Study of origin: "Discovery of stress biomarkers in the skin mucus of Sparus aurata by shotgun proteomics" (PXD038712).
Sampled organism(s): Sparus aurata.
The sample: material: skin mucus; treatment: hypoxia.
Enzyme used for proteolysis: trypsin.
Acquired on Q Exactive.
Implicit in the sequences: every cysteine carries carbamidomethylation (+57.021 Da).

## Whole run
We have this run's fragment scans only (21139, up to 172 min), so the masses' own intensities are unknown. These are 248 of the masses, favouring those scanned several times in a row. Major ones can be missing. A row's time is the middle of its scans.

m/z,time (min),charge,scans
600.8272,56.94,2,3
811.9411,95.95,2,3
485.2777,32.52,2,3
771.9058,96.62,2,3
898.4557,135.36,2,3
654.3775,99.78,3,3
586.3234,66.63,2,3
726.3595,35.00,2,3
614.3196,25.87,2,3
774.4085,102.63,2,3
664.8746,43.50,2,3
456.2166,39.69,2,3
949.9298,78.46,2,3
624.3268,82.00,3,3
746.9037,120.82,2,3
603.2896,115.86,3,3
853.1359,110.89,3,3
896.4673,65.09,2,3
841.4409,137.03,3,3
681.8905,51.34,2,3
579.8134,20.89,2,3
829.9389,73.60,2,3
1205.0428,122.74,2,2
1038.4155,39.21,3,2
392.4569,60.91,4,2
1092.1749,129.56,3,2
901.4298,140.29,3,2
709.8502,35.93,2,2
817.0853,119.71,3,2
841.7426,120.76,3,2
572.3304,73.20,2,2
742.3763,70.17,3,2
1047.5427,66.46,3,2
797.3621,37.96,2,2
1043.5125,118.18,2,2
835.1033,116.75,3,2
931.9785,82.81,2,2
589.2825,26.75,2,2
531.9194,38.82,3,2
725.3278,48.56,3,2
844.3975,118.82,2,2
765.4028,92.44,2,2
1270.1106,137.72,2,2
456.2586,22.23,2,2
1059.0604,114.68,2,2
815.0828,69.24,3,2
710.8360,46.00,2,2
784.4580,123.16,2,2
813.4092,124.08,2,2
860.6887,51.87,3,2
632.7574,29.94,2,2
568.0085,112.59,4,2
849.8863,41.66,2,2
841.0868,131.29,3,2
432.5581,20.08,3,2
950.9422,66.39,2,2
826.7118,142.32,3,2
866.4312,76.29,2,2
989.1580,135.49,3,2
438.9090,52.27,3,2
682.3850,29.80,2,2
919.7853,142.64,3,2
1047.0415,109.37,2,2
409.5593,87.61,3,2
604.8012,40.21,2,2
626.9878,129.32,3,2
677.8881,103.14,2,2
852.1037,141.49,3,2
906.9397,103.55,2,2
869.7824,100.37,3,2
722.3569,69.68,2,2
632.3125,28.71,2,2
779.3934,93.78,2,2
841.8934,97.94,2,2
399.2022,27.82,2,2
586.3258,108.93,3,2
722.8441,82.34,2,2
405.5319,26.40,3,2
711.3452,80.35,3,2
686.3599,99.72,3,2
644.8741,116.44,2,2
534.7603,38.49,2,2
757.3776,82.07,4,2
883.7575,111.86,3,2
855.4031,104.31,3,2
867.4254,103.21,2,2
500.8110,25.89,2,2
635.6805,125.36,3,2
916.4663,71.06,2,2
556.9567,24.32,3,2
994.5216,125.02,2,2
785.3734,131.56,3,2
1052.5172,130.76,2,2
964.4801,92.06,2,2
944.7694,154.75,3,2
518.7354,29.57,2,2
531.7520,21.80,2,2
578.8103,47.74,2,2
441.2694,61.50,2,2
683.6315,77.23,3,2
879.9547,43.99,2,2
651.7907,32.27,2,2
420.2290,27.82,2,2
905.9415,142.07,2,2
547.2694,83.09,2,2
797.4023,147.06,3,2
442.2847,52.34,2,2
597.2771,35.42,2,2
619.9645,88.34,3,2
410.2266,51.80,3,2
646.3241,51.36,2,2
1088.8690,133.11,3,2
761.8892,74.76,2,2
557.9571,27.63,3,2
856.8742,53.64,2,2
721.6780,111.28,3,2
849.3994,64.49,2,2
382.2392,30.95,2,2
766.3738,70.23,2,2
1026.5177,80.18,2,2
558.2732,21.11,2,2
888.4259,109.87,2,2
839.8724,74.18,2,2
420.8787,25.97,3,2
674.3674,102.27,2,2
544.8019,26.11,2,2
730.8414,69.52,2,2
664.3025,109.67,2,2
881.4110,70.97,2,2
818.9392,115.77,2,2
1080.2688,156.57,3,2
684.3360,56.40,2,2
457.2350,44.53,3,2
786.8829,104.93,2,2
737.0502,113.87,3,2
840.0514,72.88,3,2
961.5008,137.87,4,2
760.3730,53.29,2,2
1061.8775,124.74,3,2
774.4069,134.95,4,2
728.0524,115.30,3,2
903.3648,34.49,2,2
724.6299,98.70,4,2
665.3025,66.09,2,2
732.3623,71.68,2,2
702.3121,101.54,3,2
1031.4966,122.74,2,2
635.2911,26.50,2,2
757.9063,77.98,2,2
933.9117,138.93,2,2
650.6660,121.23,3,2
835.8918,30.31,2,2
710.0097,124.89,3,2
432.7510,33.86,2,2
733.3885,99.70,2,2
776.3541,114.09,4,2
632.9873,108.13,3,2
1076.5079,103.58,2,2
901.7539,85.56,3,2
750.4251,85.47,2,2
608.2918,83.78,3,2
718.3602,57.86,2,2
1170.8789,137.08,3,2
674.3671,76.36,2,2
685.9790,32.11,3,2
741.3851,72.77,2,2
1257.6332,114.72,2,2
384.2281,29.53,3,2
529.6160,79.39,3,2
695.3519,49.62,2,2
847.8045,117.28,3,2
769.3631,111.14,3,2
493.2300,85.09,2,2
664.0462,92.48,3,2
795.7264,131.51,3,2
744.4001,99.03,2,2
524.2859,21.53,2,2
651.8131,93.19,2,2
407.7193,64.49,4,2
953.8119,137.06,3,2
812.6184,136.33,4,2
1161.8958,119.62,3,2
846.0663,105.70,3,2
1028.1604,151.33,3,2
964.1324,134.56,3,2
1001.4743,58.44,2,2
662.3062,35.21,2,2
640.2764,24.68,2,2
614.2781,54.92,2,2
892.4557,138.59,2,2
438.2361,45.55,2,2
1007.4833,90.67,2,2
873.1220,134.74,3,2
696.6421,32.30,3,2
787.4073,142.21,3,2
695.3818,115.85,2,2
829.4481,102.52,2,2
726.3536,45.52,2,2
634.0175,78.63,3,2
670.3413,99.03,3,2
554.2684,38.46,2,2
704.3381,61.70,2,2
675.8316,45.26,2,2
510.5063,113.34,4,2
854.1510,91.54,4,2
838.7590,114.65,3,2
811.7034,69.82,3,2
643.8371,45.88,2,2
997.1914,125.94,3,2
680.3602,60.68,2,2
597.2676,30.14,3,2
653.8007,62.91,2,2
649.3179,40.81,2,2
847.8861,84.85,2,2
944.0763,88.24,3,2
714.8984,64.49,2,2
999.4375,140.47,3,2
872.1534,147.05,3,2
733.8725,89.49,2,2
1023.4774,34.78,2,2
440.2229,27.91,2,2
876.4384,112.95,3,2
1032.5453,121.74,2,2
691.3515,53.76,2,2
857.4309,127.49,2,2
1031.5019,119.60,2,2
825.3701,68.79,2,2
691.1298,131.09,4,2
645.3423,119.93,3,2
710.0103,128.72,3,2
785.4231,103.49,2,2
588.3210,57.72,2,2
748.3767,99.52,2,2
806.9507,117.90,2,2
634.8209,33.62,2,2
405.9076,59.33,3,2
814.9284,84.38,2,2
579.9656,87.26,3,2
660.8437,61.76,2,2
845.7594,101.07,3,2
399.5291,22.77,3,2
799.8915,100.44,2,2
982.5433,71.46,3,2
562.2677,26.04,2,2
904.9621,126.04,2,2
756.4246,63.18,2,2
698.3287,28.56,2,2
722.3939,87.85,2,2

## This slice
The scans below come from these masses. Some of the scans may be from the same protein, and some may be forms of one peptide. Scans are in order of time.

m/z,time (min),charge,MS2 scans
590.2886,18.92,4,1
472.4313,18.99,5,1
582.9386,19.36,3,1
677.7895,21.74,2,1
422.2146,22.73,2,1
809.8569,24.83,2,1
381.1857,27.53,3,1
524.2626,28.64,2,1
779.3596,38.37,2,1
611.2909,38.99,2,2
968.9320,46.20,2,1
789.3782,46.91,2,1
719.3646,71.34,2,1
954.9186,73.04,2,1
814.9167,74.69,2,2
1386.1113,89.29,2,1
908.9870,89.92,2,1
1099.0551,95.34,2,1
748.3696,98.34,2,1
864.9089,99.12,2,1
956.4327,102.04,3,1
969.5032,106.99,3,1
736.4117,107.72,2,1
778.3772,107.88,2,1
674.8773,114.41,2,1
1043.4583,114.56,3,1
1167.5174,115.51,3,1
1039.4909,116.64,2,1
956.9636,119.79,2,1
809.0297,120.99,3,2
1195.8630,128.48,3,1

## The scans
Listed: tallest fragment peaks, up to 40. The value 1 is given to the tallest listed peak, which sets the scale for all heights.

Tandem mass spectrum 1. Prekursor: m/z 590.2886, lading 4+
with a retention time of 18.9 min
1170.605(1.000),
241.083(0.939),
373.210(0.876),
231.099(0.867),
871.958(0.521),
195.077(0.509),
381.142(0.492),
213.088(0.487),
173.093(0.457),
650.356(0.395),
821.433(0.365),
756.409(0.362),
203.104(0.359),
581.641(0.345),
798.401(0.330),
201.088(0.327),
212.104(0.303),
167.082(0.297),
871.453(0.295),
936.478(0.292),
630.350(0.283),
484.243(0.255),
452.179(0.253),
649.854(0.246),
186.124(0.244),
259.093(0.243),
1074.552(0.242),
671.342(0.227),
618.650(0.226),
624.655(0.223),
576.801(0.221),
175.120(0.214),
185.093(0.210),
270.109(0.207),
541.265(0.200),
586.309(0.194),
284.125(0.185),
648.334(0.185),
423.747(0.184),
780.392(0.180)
Candidate sequences:
#1 EEASAETENVKPAEDKKEPEK | 0.90
Peaks accounted for:
y10: 1170.605
b2-18: 241.083
y3: 373.210
a2: 231.099
y15^2+i: 871.958
y13^2: 756.409
y15^2: 871.453
y5: 630.350
y4-18: 484.243
y11^2: 649.854
b2: 259.093
y10-18^2: 576.801
int(PAEDK): 541.265

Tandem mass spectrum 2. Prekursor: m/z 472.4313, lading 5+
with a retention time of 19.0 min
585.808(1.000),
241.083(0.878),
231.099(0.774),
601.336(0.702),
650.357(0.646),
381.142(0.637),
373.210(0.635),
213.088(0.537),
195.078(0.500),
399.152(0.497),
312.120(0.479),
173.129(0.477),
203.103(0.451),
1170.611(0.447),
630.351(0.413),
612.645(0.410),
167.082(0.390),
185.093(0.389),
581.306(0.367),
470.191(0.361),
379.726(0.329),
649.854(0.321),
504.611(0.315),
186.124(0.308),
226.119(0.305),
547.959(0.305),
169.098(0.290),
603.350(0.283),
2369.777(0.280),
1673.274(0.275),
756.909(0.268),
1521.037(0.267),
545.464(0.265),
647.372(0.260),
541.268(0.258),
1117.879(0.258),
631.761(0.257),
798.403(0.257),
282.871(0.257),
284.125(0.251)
The same neutral mass as scan 1, at another charge and at about the same time. Recurring here: that scan's y3, y5, y10 and y11^2.
Candidate sequences:
#1 EEASAETENVKPAEDKKEPEK | 0.90
Peaks accounted for:
y10^2: 585.808
b2-18: 241.083
a2: 231.099
y3: 373.210
b4-18: 399.152
b3-18: 312.120
y10: 1170.611
y5: 630.351
y15^3: 581.306
b5-18: 470.191
y6^2: 379.726
y11^2: 649.854
y13^3: 504.611
int(PA): 169.098
int(PAEDK): 541.268

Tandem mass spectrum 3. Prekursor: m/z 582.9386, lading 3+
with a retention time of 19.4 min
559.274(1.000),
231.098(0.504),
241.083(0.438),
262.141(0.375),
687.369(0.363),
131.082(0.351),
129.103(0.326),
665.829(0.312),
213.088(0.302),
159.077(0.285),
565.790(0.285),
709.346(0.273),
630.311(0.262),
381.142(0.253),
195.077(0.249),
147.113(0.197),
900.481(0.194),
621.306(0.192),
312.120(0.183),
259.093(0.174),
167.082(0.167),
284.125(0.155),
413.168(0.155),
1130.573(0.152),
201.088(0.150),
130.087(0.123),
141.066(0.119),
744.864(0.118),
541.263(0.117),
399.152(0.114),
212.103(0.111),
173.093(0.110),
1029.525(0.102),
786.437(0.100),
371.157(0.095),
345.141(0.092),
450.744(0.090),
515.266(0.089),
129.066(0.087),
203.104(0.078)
Against scan 1, this peptide measures about 611.33 Da lighter. Shared peaks include that scan's b2. Moved by the same mass, divided by the ion's charge: that scan's y10 to 559.274 (y5 here), y13^2 to 450.744 (y8^2 here), y15^2 to 565.790 (y10^2 here).
Candidate sequences:
#1 EEASAETENVKPAEDK | 0.99
Peaks accounted for:
y5: 559.274
a2: 231.098
b2-18: 241.083
y2: 262.141
y6: 687.369
int(AS-28): 131.082
y1-18: 129.103
y12^2: 665.829
int(AS): 159.077
y10^2: 565.790
y13^2: 709.346
y11^2: 630.311
y1: 147.113
y8: 900.481
y11-18^2: 621.306
b3-18: 312.120
b2: 259.093
int(PAED): 413.168
y10: 1130.573
int(EA): 201.088
y1-17: 130.087
int(AS-18): 141.066
y14^2: 744.864
y5-18: 541.263
b4-18: 399.152
int(EA-28): 173.093
y9: 1029.525
y7: 786.437
int(TEN): 345.141
y8^2: 450.744
y9^2: 515.266

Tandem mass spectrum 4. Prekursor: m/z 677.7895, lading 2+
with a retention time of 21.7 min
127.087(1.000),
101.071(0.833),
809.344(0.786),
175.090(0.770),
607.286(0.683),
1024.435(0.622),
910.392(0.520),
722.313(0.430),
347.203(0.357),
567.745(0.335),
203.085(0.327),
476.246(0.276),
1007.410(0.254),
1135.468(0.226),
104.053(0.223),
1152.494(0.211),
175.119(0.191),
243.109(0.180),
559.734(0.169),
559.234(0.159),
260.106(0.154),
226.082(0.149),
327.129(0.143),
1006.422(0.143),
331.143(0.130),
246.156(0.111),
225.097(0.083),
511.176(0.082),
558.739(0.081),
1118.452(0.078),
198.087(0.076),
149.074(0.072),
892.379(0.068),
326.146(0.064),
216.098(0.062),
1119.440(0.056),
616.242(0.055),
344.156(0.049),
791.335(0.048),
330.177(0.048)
Candidate sequences:
#1 AMQNTSDMETAR | 0.99
Peaks accounted for:
Imm-Q: 101.071
y7: 809.344
a2: 175.090
y5: 607.286
y9: 1024.435
y8: 910.392
y6: 722.313
y3: 347.203
y10-18^2: 567.745
b2: 203.085
y4: 476.246
y9-17: 1007.410
y10-17: 1135.468
Imm-M: 104.053
y10: 1152.494
y1: 175.119
int(QN): 243.109
int(MQ): 260.106
y9-18: 1006.422
b3: 331.143
y2: 246.156
int(NT-18): 198.087
y8-18: 892.379
int(QNT-18): 326.146
int(NT): 216.098
b6-17: 616.242
int(QNT): 344.156
y7-18: 791.335
y3-17: 330.177

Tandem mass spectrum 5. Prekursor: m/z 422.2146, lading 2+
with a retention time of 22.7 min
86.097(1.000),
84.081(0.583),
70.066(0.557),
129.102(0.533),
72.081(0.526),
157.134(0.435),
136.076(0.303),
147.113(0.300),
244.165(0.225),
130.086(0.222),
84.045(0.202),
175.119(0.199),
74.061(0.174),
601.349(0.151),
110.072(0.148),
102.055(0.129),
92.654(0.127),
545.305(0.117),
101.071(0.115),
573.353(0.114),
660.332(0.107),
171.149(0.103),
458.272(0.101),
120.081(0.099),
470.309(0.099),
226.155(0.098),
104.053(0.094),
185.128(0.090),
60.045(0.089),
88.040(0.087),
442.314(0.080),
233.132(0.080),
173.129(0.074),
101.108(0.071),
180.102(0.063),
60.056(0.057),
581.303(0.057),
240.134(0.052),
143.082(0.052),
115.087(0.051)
Candidate sequences: unidentified

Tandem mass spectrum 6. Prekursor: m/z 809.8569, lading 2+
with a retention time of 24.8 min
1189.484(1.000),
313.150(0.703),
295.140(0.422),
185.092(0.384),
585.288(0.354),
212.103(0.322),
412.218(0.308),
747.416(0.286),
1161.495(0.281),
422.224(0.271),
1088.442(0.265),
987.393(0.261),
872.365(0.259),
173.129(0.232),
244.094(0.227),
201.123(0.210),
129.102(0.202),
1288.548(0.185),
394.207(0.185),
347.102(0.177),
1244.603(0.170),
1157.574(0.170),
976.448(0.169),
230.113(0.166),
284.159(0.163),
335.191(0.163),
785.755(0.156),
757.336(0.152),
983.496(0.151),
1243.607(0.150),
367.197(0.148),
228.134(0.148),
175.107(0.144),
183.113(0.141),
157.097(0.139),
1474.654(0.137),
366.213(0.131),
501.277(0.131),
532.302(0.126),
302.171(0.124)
Candidate sequences:
#1 GATTVTTDDGDYSTSK | 0.99
Peaks accounted for:
y11: 1189.484
b4-18: 313.150
y5: 585.288
b3-18: 212.103
b5-18: 412.218
y4: 422.224
y10: 1088.442
y9: 987.393
y8: 872.365
int(TV-28): 173.129
int(TV): 201.123
y1-18: 129.102
y12: 1288.548
b3: 230.113
int(TTV-18): 284.159
y3: 335.191
y7: 757.336
int(TV-18): 183.113
int(TTV): 302.171

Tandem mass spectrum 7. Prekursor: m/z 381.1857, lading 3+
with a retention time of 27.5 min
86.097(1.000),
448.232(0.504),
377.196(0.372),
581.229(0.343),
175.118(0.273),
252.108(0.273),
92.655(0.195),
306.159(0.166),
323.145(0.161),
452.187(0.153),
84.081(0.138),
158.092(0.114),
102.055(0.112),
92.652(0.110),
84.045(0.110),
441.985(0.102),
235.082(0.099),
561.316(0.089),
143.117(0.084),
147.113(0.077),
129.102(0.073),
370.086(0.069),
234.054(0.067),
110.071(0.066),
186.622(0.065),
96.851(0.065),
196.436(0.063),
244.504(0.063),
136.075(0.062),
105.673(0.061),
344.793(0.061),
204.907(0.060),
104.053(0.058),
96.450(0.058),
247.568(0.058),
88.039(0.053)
Candidate sequences:
#1 NHAEELAAMR | 0.99
Peaks accounted for:
Imm-L/I: 86.097
y4: 448.232
y3: 377.196
b5: 581.229
y1: 175.118
b2: 252.108
y2: 306.159
b3: 323.145
b4: 452.187
y1-17: 158.092
Imm-E: 102.055
Imm-E-18: 84.045
b2-17: 235.082
y5: 561.316
Imm-H: 110.071
Imm-M: 104.053

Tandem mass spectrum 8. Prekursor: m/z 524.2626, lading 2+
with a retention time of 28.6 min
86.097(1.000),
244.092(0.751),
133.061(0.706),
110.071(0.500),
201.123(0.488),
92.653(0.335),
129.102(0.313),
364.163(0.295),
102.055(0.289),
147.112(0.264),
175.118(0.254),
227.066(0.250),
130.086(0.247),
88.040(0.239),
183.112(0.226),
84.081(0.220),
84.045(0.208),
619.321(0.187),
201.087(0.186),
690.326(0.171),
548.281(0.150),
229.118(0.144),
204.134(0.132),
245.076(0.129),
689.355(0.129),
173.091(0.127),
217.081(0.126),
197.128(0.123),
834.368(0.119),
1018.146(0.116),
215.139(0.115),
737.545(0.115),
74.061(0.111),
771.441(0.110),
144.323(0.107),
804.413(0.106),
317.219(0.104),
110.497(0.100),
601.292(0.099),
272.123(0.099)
Candidate sequences: no peptide assigned

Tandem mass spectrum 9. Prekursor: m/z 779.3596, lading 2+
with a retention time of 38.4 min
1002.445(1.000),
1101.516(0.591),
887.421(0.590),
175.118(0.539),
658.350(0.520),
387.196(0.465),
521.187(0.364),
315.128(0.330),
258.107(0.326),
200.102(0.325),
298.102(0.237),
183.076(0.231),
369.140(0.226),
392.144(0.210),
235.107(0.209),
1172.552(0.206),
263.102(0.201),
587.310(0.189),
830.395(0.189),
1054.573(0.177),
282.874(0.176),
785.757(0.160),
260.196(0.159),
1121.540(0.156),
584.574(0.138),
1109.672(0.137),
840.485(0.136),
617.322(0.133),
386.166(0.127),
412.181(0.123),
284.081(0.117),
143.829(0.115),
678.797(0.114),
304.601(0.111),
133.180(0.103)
Candidate sequences:
#1 AQDAAVDGGDASLPDR | 0.99
Peaks accounted for:
y10: 1002.445
y11: 1101.516
y9: 887.421
y1: 175.118
y6: 658.350
y3: 387.196
b3: 315.128
int(DAA): 258.107
b2: 200.102
b3-17: 298.102
b2-17: 183.076
b4-17: 369.140
y12: 1172.552
y5: 587.310
y8: 830.395
b4: 386.166

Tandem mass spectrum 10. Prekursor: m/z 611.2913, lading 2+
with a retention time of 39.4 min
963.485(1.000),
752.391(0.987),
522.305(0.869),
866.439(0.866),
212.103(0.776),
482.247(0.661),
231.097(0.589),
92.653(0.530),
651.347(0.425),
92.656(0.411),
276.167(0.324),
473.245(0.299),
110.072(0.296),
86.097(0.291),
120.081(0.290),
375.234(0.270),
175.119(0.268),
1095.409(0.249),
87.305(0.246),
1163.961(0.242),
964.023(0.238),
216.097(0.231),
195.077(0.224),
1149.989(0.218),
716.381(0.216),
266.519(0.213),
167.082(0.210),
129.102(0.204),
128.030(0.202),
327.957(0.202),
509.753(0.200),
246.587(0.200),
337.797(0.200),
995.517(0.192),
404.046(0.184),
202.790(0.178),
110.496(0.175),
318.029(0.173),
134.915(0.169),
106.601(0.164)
Candidate sequences:
#1 EEPNTEFVTR | 0.99
Peaks accounted for:
y8: 963.485
y6: 752.391
y4: 522.305
y7: 866.439
int(PN): 212.103
y8^2: 482.247
a2: 231.097
y5: 651.347
y2: 276.167
y8-18^2: 473.245
Imm-F: 120.081
y3: 375.234
y1: 175.119
int(NT): 216.097

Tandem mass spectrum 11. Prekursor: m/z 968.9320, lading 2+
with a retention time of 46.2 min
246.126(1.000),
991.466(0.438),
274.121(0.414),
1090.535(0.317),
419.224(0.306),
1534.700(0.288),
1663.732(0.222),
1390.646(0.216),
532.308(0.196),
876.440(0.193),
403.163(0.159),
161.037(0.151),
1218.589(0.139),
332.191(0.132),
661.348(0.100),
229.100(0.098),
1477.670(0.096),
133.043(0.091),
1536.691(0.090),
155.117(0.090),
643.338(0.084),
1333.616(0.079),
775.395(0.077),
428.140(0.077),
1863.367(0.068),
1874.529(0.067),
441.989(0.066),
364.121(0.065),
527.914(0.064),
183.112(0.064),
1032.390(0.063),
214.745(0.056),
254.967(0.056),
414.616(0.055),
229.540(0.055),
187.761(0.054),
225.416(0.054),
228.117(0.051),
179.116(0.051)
Candidate sequences:
#1 CIEGSGDQVDTNELSGGAK | 0.99
Peaks accounted for:
a2: 246.126
y10: 991.466
b2: 274.121
y11: 1090.535
y5: 419.224
y16: 1534.700
y17: 1663.732
y14: 1390.646
y6: 532.308
y9: 876.440
b3: 403.163
y12: 1218.589
y4: 332.191
y7: 661.348
y15: 1477.670
a1: 133.043
y7-18: 643.338
y13: 1333.616
y8: 775.395

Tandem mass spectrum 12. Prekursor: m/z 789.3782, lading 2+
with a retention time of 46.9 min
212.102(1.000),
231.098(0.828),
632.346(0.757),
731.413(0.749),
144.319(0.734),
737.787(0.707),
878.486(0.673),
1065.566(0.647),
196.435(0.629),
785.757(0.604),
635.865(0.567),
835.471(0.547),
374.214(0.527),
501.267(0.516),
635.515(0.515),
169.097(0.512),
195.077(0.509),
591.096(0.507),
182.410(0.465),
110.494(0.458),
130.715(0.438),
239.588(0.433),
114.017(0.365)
Candidate sequences:
#1 EEPNTEFVTR(cit)AQR | 0.40
Peaks accounted for:
a2: 231.098
y5: 632.346
y6: 731.413
y7: 878.486
y3: 374.214

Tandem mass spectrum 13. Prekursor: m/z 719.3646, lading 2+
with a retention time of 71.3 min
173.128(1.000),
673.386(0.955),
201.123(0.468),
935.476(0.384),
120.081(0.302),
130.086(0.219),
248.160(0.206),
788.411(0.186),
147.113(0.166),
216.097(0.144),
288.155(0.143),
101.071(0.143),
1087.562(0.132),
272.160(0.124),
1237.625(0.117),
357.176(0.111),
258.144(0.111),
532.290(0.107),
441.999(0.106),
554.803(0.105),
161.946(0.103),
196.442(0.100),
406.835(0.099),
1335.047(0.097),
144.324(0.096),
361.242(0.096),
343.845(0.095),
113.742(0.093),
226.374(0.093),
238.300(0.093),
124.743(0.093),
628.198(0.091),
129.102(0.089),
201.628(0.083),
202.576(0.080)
Candidate sequences:
#1 SLSSQFDPNTLTK | 0.99
Peaks accounted for:
a2: 173.128
y6: 673.386
b2: 201.123
y8: 935.476
Imm-F: 120.081
y1-17: 130.086
y2: 248.160
y7: 788.411
y1: 147.113
int(SQ): 216.097
b3: 288.155
Imm-Q: 101.071
b4-18: 357.176
y3: 361.242
y1-18: 129.102

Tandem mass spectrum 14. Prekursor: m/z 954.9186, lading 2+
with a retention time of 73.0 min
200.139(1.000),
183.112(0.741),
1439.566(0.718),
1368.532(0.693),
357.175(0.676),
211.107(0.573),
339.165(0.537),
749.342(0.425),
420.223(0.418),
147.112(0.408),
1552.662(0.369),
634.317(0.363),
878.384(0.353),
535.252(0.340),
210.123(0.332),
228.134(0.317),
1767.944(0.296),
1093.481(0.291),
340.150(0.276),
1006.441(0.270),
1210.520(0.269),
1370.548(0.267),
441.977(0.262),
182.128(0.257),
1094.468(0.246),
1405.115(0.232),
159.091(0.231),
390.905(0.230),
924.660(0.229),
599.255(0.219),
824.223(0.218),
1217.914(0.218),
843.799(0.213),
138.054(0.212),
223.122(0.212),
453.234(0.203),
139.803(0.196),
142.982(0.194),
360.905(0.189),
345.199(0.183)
Candidate sequences:
#1 QVELACDSQEDVDSWK | 0.99
Peaks accounted for:
a2: 200.139
y12: 1439.566
y11: 1368.532
b3: 357.175
b2-17: 211.107
b3-18: 339.165
y6: 749.342
y3: 420.223
y1: 147.112
y13: 1552.662
y5: 634.317
y7: 878.384
y4: 535.252
b2-18: 210.123
b2: 228.134
y9: 1093.481
b3-17: 340.150
y8: 1006.441
Imm-W: 159.091
b4-17: 453.234

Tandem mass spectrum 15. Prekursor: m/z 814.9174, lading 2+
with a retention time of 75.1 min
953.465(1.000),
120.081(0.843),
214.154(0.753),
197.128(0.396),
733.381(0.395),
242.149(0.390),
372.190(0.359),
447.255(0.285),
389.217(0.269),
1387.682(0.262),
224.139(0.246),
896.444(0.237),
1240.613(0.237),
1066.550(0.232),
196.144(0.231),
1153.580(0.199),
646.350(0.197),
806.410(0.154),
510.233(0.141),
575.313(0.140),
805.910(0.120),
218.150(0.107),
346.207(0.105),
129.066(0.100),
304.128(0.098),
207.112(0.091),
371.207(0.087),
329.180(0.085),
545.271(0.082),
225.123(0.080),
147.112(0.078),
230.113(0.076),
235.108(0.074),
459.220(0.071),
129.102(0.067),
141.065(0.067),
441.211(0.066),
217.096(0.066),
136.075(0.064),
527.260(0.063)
Candidate sequences:
#1 QLFSSLGYSAQTQAK | 0.99
Peaks accounted for:
y9: 953.465
Imm-F: 120.081
a2: 214.154
b7: 733.381
b2: 242.149
b3-17: 372.190
y4: 447.255
b3: 389.217
y13: 1387.682
b2-18: 224.139
b8: 896.444
y12: 1240.613
y10: 1066.550
y11: 1153.580
y6: 646.350
precursor-18^2+i: 806.410
y5: 575.313
precursor-18^2: 805.910
y2: 218.150
y3: 346.207
int(FS-28): 207.112
b3-18: 371.207
y3-17: 329.180
b5-18: 545.271
b2-17: 225.123
y1: 147.112
int(QT): 230.113
int(FS): 235.108
b4-17: 459.220
y1-18: 129.102
int(FS-18): 217.096
Imm-Y: 136.075

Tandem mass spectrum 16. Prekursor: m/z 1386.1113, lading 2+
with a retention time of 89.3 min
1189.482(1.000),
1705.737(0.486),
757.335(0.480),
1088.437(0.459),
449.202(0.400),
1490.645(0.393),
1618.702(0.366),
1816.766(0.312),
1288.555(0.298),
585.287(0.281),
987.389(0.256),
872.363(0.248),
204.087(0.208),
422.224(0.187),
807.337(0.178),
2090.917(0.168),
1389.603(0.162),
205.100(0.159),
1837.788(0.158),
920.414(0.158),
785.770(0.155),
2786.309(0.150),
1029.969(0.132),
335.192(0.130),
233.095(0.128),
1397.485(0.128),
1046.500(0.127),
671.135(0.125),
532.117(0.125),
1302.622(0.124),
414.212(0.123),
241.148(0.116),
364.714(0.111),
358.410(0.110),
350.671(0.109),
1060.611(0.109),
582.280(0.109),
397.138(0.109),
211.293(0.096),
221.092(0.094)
Against scan 6, this peptide measures about 1152.51 Da heavier. Recurring here: that scan's y4, y5, y7, y8, y9, y10, y11 and y12.
Candidate sequences:
#1 TMYGLDSGIQSGATTVTTDDGDYSTSK | 0.99
Peaks accounted for:
y11: 1189.482
y17: 1705.737
y7: 757.335
y10: 1088.437
int(YGLD): 449.202
y14: 1490.645
y16: 1618.702
y18-17: 1816.766
y12: 1288.555
y5: 585.287
y9: 987.389
y8: 872.363
y4: 422.224
b8-18: 807.337
y21: 2090.917
y13: 1389.603
a2: 205.100
b9-18: 920.414
y3: 335.192
b2: 233.095
int(YG): 221.092

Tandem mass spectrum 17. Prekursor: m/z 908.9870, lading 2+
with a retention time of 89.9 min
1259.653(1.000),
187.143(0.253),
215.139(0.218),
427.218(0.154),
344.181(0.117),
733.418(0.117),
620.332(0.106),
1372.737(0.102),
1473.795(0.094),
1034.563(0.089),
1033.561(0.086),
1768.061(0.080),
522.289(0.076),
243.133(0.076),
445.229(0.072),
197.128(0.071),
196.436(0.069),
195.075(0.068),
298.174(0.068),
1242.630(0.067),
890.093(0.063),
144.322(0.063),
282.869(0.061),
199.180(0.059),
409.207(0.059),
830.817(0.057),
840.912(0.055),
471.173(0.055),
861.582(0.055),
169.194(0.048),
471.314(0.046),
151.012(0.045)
Candidate sequences:
#1 TLETLPENSVIGTSSLR | 0.90
Peaks accounted for:
y12: 1259.653
a2: 187.143
b2: 215.139
b4-18: 427.218
b3: 344.181
y7: 733.418
y6: 620.332
y13: 1372.737
y14: 1473.795
y10+i: 1034.563
y10: 1033.561
int(LE): 243.133
b4: 445.229
b2-18: 197.128
y12-17: 1242.630

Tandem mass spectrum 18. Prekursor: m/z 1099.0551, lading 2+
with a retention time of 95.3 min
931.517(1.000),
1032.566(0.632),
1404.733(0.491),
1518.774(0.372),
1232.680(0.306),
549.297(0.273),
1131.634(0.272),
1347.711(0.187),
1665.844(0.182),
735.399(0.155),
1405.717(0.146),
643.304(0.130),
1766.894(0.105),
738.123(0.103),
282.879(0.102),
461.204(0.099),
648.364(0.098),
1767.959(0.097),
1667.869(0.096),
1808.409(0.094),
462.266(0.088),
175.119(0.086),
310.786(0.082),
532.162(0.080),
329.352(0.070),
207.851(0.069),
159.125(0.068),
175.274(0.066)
Candidate sequences:
#1 LSTETFNGDTVTPVSVSSSLR | 0.99
Peaks accounted for:
y9: 931.517
y10: 1032.566
y14: 1404.733
y15: 1518.774
y12: 1232.680
y5: 549.297
y11: 1131.634
y13: 1347.711
y16: 1665.844
y7: 735.399
y17: 1766.894
y6: 648.364
y4: 462.266
y1: 175.119

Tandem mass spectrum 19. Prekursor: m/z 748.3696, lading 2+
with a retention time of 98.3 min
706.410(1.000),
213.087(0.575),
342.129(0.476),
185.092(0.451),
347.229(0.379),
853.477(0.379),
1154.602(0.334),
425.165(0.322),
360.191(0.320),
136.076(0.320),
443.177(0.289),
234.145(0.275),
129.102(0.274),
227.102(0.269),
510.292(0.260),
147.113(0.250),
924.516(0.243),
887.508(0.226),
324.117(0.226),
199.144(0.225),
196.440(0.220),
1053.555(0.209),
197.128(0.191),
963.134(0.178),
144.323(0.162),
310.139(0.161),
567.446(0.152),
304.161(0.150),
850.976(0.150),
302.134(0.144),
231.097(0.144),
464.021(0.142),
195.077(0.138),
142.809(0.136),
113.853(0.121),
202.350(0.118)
Candidate sequences:
#1 DPETEAFPVYLSK | 0.99
Peaks accounted for:
y6: 706.410
b2: 213.087
b3: 342.129
a2: 185.092
y3: 347.229
y7: 853.477
y10: 1154.602
b4-18: 425.165
int(PVY): 360.191
Imm-Y: 136.076
b4: 443.177
y2: 234.145
y1-18: 129.102
int(PE): 227.102
y4: 510.292
y1: 147.113
y8: 924.516
b3-18: 324.117
y9: 1053.555
int(PV): 197.128
int(TEA): 302.134
int(ET): 231.097
b2-18: 195.077

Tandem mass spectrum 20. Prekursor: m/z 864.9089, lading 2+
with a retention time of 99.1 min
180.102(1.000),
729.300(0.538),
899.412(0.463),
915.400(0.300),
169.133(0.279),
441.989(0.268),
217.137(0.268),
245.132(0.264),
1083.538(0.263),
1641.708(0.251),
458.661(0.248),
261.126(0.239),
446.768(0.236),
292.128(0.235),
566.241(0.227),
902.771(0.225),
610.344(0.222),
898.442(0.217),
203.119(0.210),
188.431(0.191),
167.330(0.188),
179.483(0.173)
Candidate sequences: not identified

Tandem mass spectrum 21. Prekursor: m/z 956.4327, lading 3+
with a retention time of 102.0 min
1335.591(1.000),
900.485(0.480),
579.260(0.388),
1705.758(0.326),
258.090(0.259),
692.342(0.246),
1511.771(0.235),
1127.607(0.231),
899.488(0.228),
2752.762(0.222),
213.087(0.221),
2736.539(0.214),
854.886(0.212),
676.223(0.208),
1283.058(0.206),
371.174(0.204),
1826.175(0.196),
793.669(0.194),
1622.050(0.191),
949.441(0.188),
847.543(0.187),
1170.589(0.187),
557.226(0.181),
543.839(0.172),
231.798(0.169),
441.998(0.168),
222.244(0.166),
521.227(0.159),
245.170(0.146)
Candidate sequences:
#1 EFSPDVVTSAEPCLPSSDQELSSEEK | 0.60
Peaks accounted for:
y12: 1335.591
y5: 579.260
y15: 1705.758
y6: 692.342
int(PCL): 371.174
y8: 949.441

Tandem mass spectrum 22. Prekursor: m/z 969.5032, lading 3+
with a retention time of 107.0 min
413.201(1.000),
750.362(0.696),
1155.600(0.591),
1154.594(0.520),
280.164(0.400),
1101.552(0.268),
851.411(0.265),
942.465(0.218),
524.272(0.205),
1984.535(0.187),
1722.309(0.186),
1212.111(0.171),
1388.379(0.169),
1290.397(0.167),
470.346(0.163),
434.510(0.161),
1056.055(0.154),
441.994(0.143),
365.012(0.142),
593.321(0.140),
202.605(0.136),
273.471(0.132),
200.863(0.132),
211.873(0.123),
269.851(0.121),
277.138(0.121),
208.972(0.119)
Candidate sequences:
#1 SVPTVDPTLLNAQQQGGVHLTPEEFTK | 0.90
Peaks accounted for:
int(PTVD): 413.201
y6: 750.362
y21^2: 1154.594
y9: 1101.552
y7: 851.411
y17^2: 942.465
y4: 524.272
y22^2: 1212.111

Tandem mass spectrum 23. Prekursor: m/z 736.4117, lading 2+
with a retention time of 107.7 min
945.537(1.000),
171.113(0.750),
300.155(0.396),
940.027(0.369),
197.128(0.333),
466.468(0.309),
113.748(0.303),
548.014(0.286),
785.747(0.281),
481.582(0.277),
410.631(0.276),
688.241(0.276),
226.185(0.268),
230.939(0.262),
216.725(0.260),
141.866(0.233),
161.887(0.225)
Candidate sequences:
#1 VAELNPGLAFVDVK | 0.60
Peaks accounted for:
y9: 945.537
b2: 171.113
b3: 300.155

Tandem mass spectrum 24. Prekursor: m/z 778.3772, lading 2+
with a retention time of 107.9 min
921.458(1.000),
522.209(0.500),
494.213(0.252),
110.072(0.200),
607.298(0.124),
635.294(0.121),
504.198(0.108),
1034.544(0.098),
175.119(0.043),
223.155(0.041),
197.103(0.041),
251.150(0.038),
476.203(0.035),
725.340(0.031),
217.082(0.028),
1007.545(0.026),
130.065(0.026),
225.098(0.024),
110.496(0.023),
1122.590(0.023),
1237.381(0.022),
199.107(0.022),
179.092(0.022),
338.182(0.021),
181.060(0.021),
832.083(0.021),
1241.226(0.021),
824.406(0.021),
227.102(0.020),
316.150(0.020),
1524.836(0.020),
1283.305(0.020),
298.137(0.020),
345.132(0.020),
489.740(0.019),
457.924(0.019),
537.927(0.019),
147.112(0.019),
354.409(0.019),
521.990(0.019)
Candidate sequences:
#1 (pyro)-QWSHLPVCTAAFR | 0.90
Peaks accounted for:
y8: 921.458
b4: 522.209
a4: 494.213
Imm-H: 110.072
a5: 607.298
b5: 635.294
b4-18: 504.198
y9: 1034.544
y1: 175.119
int(HL-28): 223.155
int(SH-28): 197.103
int(HL): 251.150
y6: 725.340
int(SH): 225.098
int(SHL): 338.182
y7: 824.406

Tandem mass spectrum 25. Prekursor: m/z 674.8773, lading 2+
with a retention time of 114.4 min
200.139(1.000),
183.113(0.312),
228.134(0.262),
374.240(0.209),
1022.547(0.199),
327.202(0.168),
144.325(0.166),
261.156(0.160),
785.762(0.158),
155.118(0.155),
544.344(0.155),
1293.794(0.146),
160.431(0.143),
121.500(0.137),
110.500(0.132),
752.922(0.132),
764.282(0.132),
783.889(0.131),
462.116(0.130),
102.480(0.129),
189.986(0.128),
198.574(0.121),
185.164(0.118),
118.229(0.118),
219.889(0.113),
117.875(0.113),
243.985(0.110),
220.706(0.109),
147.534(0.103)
Candidate sequences:
#1 NLVDSYIGIINK | 0.90
Peaks accounted for:
a2: 200.139
b2: 228.134
y3: 374.240
y9: 1022.547
b3: 327.202
y2: 261.156
y5: 544.344

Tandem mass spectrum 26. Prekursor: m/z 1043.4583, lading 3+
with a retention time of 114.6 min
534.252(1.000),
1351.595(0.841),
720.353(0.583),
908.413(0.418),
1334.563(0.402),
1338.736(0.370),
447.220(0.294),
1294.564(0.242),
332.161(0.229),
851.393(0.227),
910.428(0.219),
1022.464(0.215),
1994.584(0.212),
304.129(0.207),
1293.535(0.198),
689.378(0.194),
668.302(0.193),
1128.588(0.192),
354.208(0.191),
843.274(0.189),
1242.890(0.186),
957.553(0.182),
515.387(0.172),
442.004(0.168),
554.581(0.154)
Candidate sequences:
#1 VSYASDGLDGMAGSFYGVGGTNNGMSVSGNEK | 0.90
Peaks accounted for:
y5: 534.252
y14: 1351.595
y7: 720.353
y14-17: 1334.563
y4: 447.220
y13: 1294.564
b3-18: 332.161
y8: 851.393
y10: 1022.464
b14-18: 1293.535

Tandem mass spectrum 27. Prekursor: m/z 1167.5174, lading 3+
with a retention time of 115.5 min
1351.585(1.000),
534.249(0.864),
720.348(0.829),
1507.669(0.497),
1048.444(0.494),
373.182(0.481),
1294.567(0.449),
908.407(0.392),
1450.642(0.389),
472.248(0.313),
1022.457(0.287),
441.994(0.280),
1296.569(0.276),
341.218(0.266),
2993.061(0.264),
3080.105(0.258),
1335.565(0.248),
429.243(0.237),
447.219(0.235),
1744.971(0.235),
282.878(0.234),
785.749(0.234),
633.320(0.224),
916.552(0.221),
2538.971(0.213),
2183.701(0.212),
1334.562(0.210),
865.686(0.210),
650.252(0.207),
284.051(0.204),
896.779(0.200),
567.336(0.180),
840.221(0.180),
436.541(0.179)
Against scan 26, the neutral mass is about 372.18 Da heavier. Shared peaks include that scan's y4, y5, y7, y10, y13 and y14.
Candidate sequences:
#1 N(deam)TRVSYASDGLDGMAGSFYGVGGTNNGMSVSGNEK | 0.75
#2 NTRVSYASDGLDGMAGSFYGVGGTNNGMSVSGNEK via the M+1 peak | 0.15
Deamidation and a 13C precursor both add about 1 Da.
Peaks accounted for, assuming the first:
y14: 1351.585
y5: 534.249
y7: 720.348
y16: 1507.669
b3: 373.182
y13: 1294.567
y9: 908.407
y15: 1450.642
b4: 472.248
y10: 1022.457
y14-17+i: 1335.565
y4: 447.219
y6: 633.320
y14-17: 1334.562

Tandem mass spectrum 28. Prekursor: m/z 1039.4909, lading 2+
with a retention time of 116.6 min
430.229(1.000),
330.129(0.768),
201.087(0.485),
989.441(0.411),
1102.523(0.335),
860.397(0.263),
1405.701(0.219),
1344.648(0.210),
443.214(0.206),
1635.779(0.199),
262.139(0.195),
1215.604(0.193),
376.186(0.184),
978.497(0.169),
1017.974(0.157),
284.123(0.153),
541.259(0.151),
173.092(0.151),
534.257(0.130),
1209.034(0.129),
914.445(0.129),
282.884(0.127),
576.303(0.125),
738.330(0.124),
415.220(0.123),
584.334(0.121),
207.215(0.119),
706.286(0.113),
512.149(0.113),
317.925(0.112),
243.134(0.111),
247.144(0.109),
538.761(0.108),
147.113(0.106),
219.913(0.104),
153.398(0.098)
Candidate sequences:
#1 AEEIYQELLESDLDPADK | 0.99
Peaks accounted for:
y4: 430.229
b3: 330.129
b2: 201.087
y9: 989.441
y10: 1102.523
y8: 860.397
y12: 1344.648
b4: 443.214
y14: 1635.779
y2: 262.139
y11: 1215.604
int(DPA): 284.123
a2: 173.092
int(EIYQ): 534.257
a4: 415.220
int(EI): 243.134
y1: 147.113

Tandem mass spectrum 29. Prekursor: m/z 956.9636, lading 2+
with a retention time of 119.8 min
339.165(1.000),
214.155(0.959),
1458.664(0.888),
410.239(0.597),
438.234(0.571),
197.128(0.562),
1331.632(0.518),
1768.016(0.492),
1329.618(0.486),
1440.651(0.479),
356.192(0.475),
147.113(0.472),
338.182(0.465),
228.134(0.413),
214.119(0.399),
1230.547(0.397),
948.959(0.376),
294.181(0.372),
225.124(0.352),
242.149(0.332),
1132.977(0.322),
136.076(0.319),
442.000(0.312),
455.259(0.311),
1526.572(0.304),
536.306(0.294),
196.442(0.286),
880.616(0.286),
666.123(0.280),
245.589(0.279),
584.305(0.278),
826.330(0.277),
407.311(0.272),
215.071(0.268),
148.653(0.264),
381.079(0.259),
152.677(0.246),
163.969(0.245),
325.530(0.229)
Candidate sequences:
#1 QINVEVDDTYAEEIFK | 0.99
Peaks accounted for:
b3-17: 339.165
a2: 214.155
y12: 1458.664
b4-17: 438.234
y11: 1329.618
y12-18: 1440.651
b3: 356.192
y1: 147.113
b3-18: 338.182
int(IN): 228.134
int(NV): 214.119
y10: 1230.547
y2: 294.181
b2-17: 225.124
b2: 242.149
Imm-Y: 136.076
b4: 455.259
y4: 536.306
b5: 584.305

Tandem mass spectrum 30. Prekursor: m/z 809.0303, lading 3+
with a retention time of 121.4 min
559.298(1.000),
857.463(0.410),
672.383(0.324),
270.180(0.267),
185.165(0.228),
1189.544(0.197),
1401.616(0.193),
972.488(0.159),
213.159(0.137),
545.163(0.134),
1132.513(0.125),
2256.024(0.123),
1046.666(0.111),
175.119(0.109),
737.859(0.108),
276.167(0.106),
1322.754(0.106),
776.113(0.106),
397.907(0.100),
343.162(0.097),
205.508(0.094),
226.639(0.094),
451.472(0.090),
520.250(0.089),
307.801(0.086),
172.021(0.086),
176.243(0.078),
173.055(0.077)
Candidate sequences: none found

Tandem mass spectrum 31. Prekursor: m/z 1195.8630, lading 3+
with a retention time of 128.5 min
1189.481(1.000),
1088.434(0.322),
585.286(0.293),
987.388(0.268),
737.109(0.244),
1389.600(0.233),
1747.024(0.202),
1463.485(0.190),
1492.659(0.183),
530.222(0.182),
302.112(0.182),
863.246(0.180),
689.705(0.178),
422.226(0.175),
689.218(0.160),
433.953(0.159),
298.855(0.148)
Candidate sequences:
#1 VEDWQRTMYGLDSGIQ(deam)SGATTVTTDDGDYSTSK | 0.25
#2 VEDWQ(deam)RTMYGLDSGIQSGATTVTTDDGDYSTSK | 0.25
#3 VEDWQRTMYGLDSGIQSGATTVTTDDGDYSTSK via the M+1 peak | 0.10
Deamidation and a 13C precursor both add about 1 Da.
Peaks accounted for, assuming the first:
y11: 1189.481
y10: 1088.434
y5: 585.286
y9: 987.388
y13: 1389.600
b4: 530.222
int(DW): 302.112
y4: 422.226

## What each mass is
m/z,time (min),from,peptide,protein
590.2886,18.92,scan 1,EEASAETENVKPAEDKKEPEK,cnp
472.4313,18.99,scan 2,EEASAETENVKPAEDKKEPEK,cnp
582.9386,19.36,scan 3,EEASAETENVKPAEDK,cnp
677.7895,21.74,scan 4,AMQNTSDMETAR,JUP
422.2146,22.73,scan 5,unknown,-
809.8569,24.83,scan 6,GATTVTTDDGDYSTSK,JUP
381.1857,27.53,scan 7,NHAEELAAMR,Keratin 97 (A0A671TRP5) (or a close relative)
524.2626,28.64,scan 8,unknown,-
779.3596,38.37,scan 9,AQDAAVDGGDASLPDR,hpxb
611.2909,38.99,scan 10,EEPNTEFVTR,JUP
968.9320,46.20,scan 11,CIEGSGDQVDTNELSGGAK,DNM2
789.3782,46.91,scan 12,EEPNTEFVTR(cit)AQR (only a guess),"JUP, if the peptide is right"
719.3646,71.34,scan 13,SLSSQFDPNTLTK,PLCD1
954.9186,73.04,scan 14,QVELACDSQEDVDSWK,DNM2
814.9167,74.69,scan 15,QLFSSLGYSAQTQAK,SERPINA4
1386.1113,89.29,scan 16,TMYGLDSGIQSGATTVTTDDGDYSTSK,JUP
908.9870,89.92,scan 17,TLETLPENSVIGTSSLR,HMBS
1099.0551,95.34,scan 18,LSTETFNGDTVTPVSVSSSLR,Ig-like domain-containing protein (A0A671WZL5)
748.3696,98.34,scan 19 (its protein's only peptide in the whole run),DPETEAFPVYLSK,gnsb (rests on one peptide)
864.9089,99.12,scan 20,unknown,-
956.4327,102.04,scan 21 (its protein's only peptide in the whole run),EFSPDVVTSAEPCLPSSDQELSSEEK (uncertain),"parp4, if the peptide is right (rests on one peptide)"
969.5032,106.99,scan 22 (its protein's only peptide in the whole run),SVPTVDPTLLNAQQQGGVHLTPEEFTK,VTA1 (rests on one peptide)
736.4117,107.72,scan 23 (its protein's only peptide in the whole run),VAELNPGLAFVDVK (uncertain),"GRHL1, if the peptide is right (rests on one peptide)"
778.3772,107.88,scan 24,(pyro)-QWSHLPVCTAAFR,hpxb
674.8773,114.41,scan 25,NLVDSYIGIINK,DNM2
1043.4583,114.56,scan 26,VSYASDGLDGMAGSFYGVGGTNNGMSVSGNEK,Keratin 97 (A0A671TRP5) (or a close relative)
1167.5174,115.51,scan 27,N(deam)TRVSYASDGLDGMAGSFYGVGGTNNGMSVSGNEK (uncertain),Keratin 97 (A0A671TRP5) (or a close relative)
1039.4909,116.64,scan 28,AEEIYQELLESDLDPADK,a variant or close relative of Interferon-induced protein with tetratricopeptide repeats 1-like (A0A671URK2)
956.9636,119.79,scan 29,QINVEVDDTYAEEIFK,PLCD1
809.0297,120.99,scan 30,unknown,-
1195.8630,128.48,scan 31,VEDWQRTMYGLDSGIQ(deam)SGATTVTTDDGDYSTSK (only a guess),"JUP, if the peptide is right"

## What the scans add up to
- Scans 1, 2 and 3: 2 peptides of 2',3'-cyclic-nucleotide 3'-phosphodiesterase (cnp, A0A671XM69). These scans cover residues 286-306 of its 734 residues.
- Scans 4, 6, 10 and 16: 4 peptides of Junction plakoglobin a (JUP, A0A671TTF4). These scans cover residues 21-47, 59-68 and 179-190 of its 724 residues. Scans 12 and 31 may belong here too.
- Scans 7, 26 and 27: 3 peptides of Keratin 97 (LOC115578798, A0A671TRP5). These scans cover residues 35-69 and 204-213 of its 430 residues.
- Scans 9 and 24: 2 peptides of Hemopexin (hpxb, A0A671UBA2). These scans cover residues 24-39 and 182-194 of its 435 residues.
- Scans 11, 14 and 25: 3 peptides of Dynamin-2 (DNM2, A0A671YUL6). These scans cover residues 343-361, 619-634 and 675-686 of its 889 residues.
- Scans 13 and 29: 2 peptides of Phosphoinositide phospholipase C (PLCD1, A0A671XDQ2). These scans cover residues 198-213 and 669-681 of its 818 residues.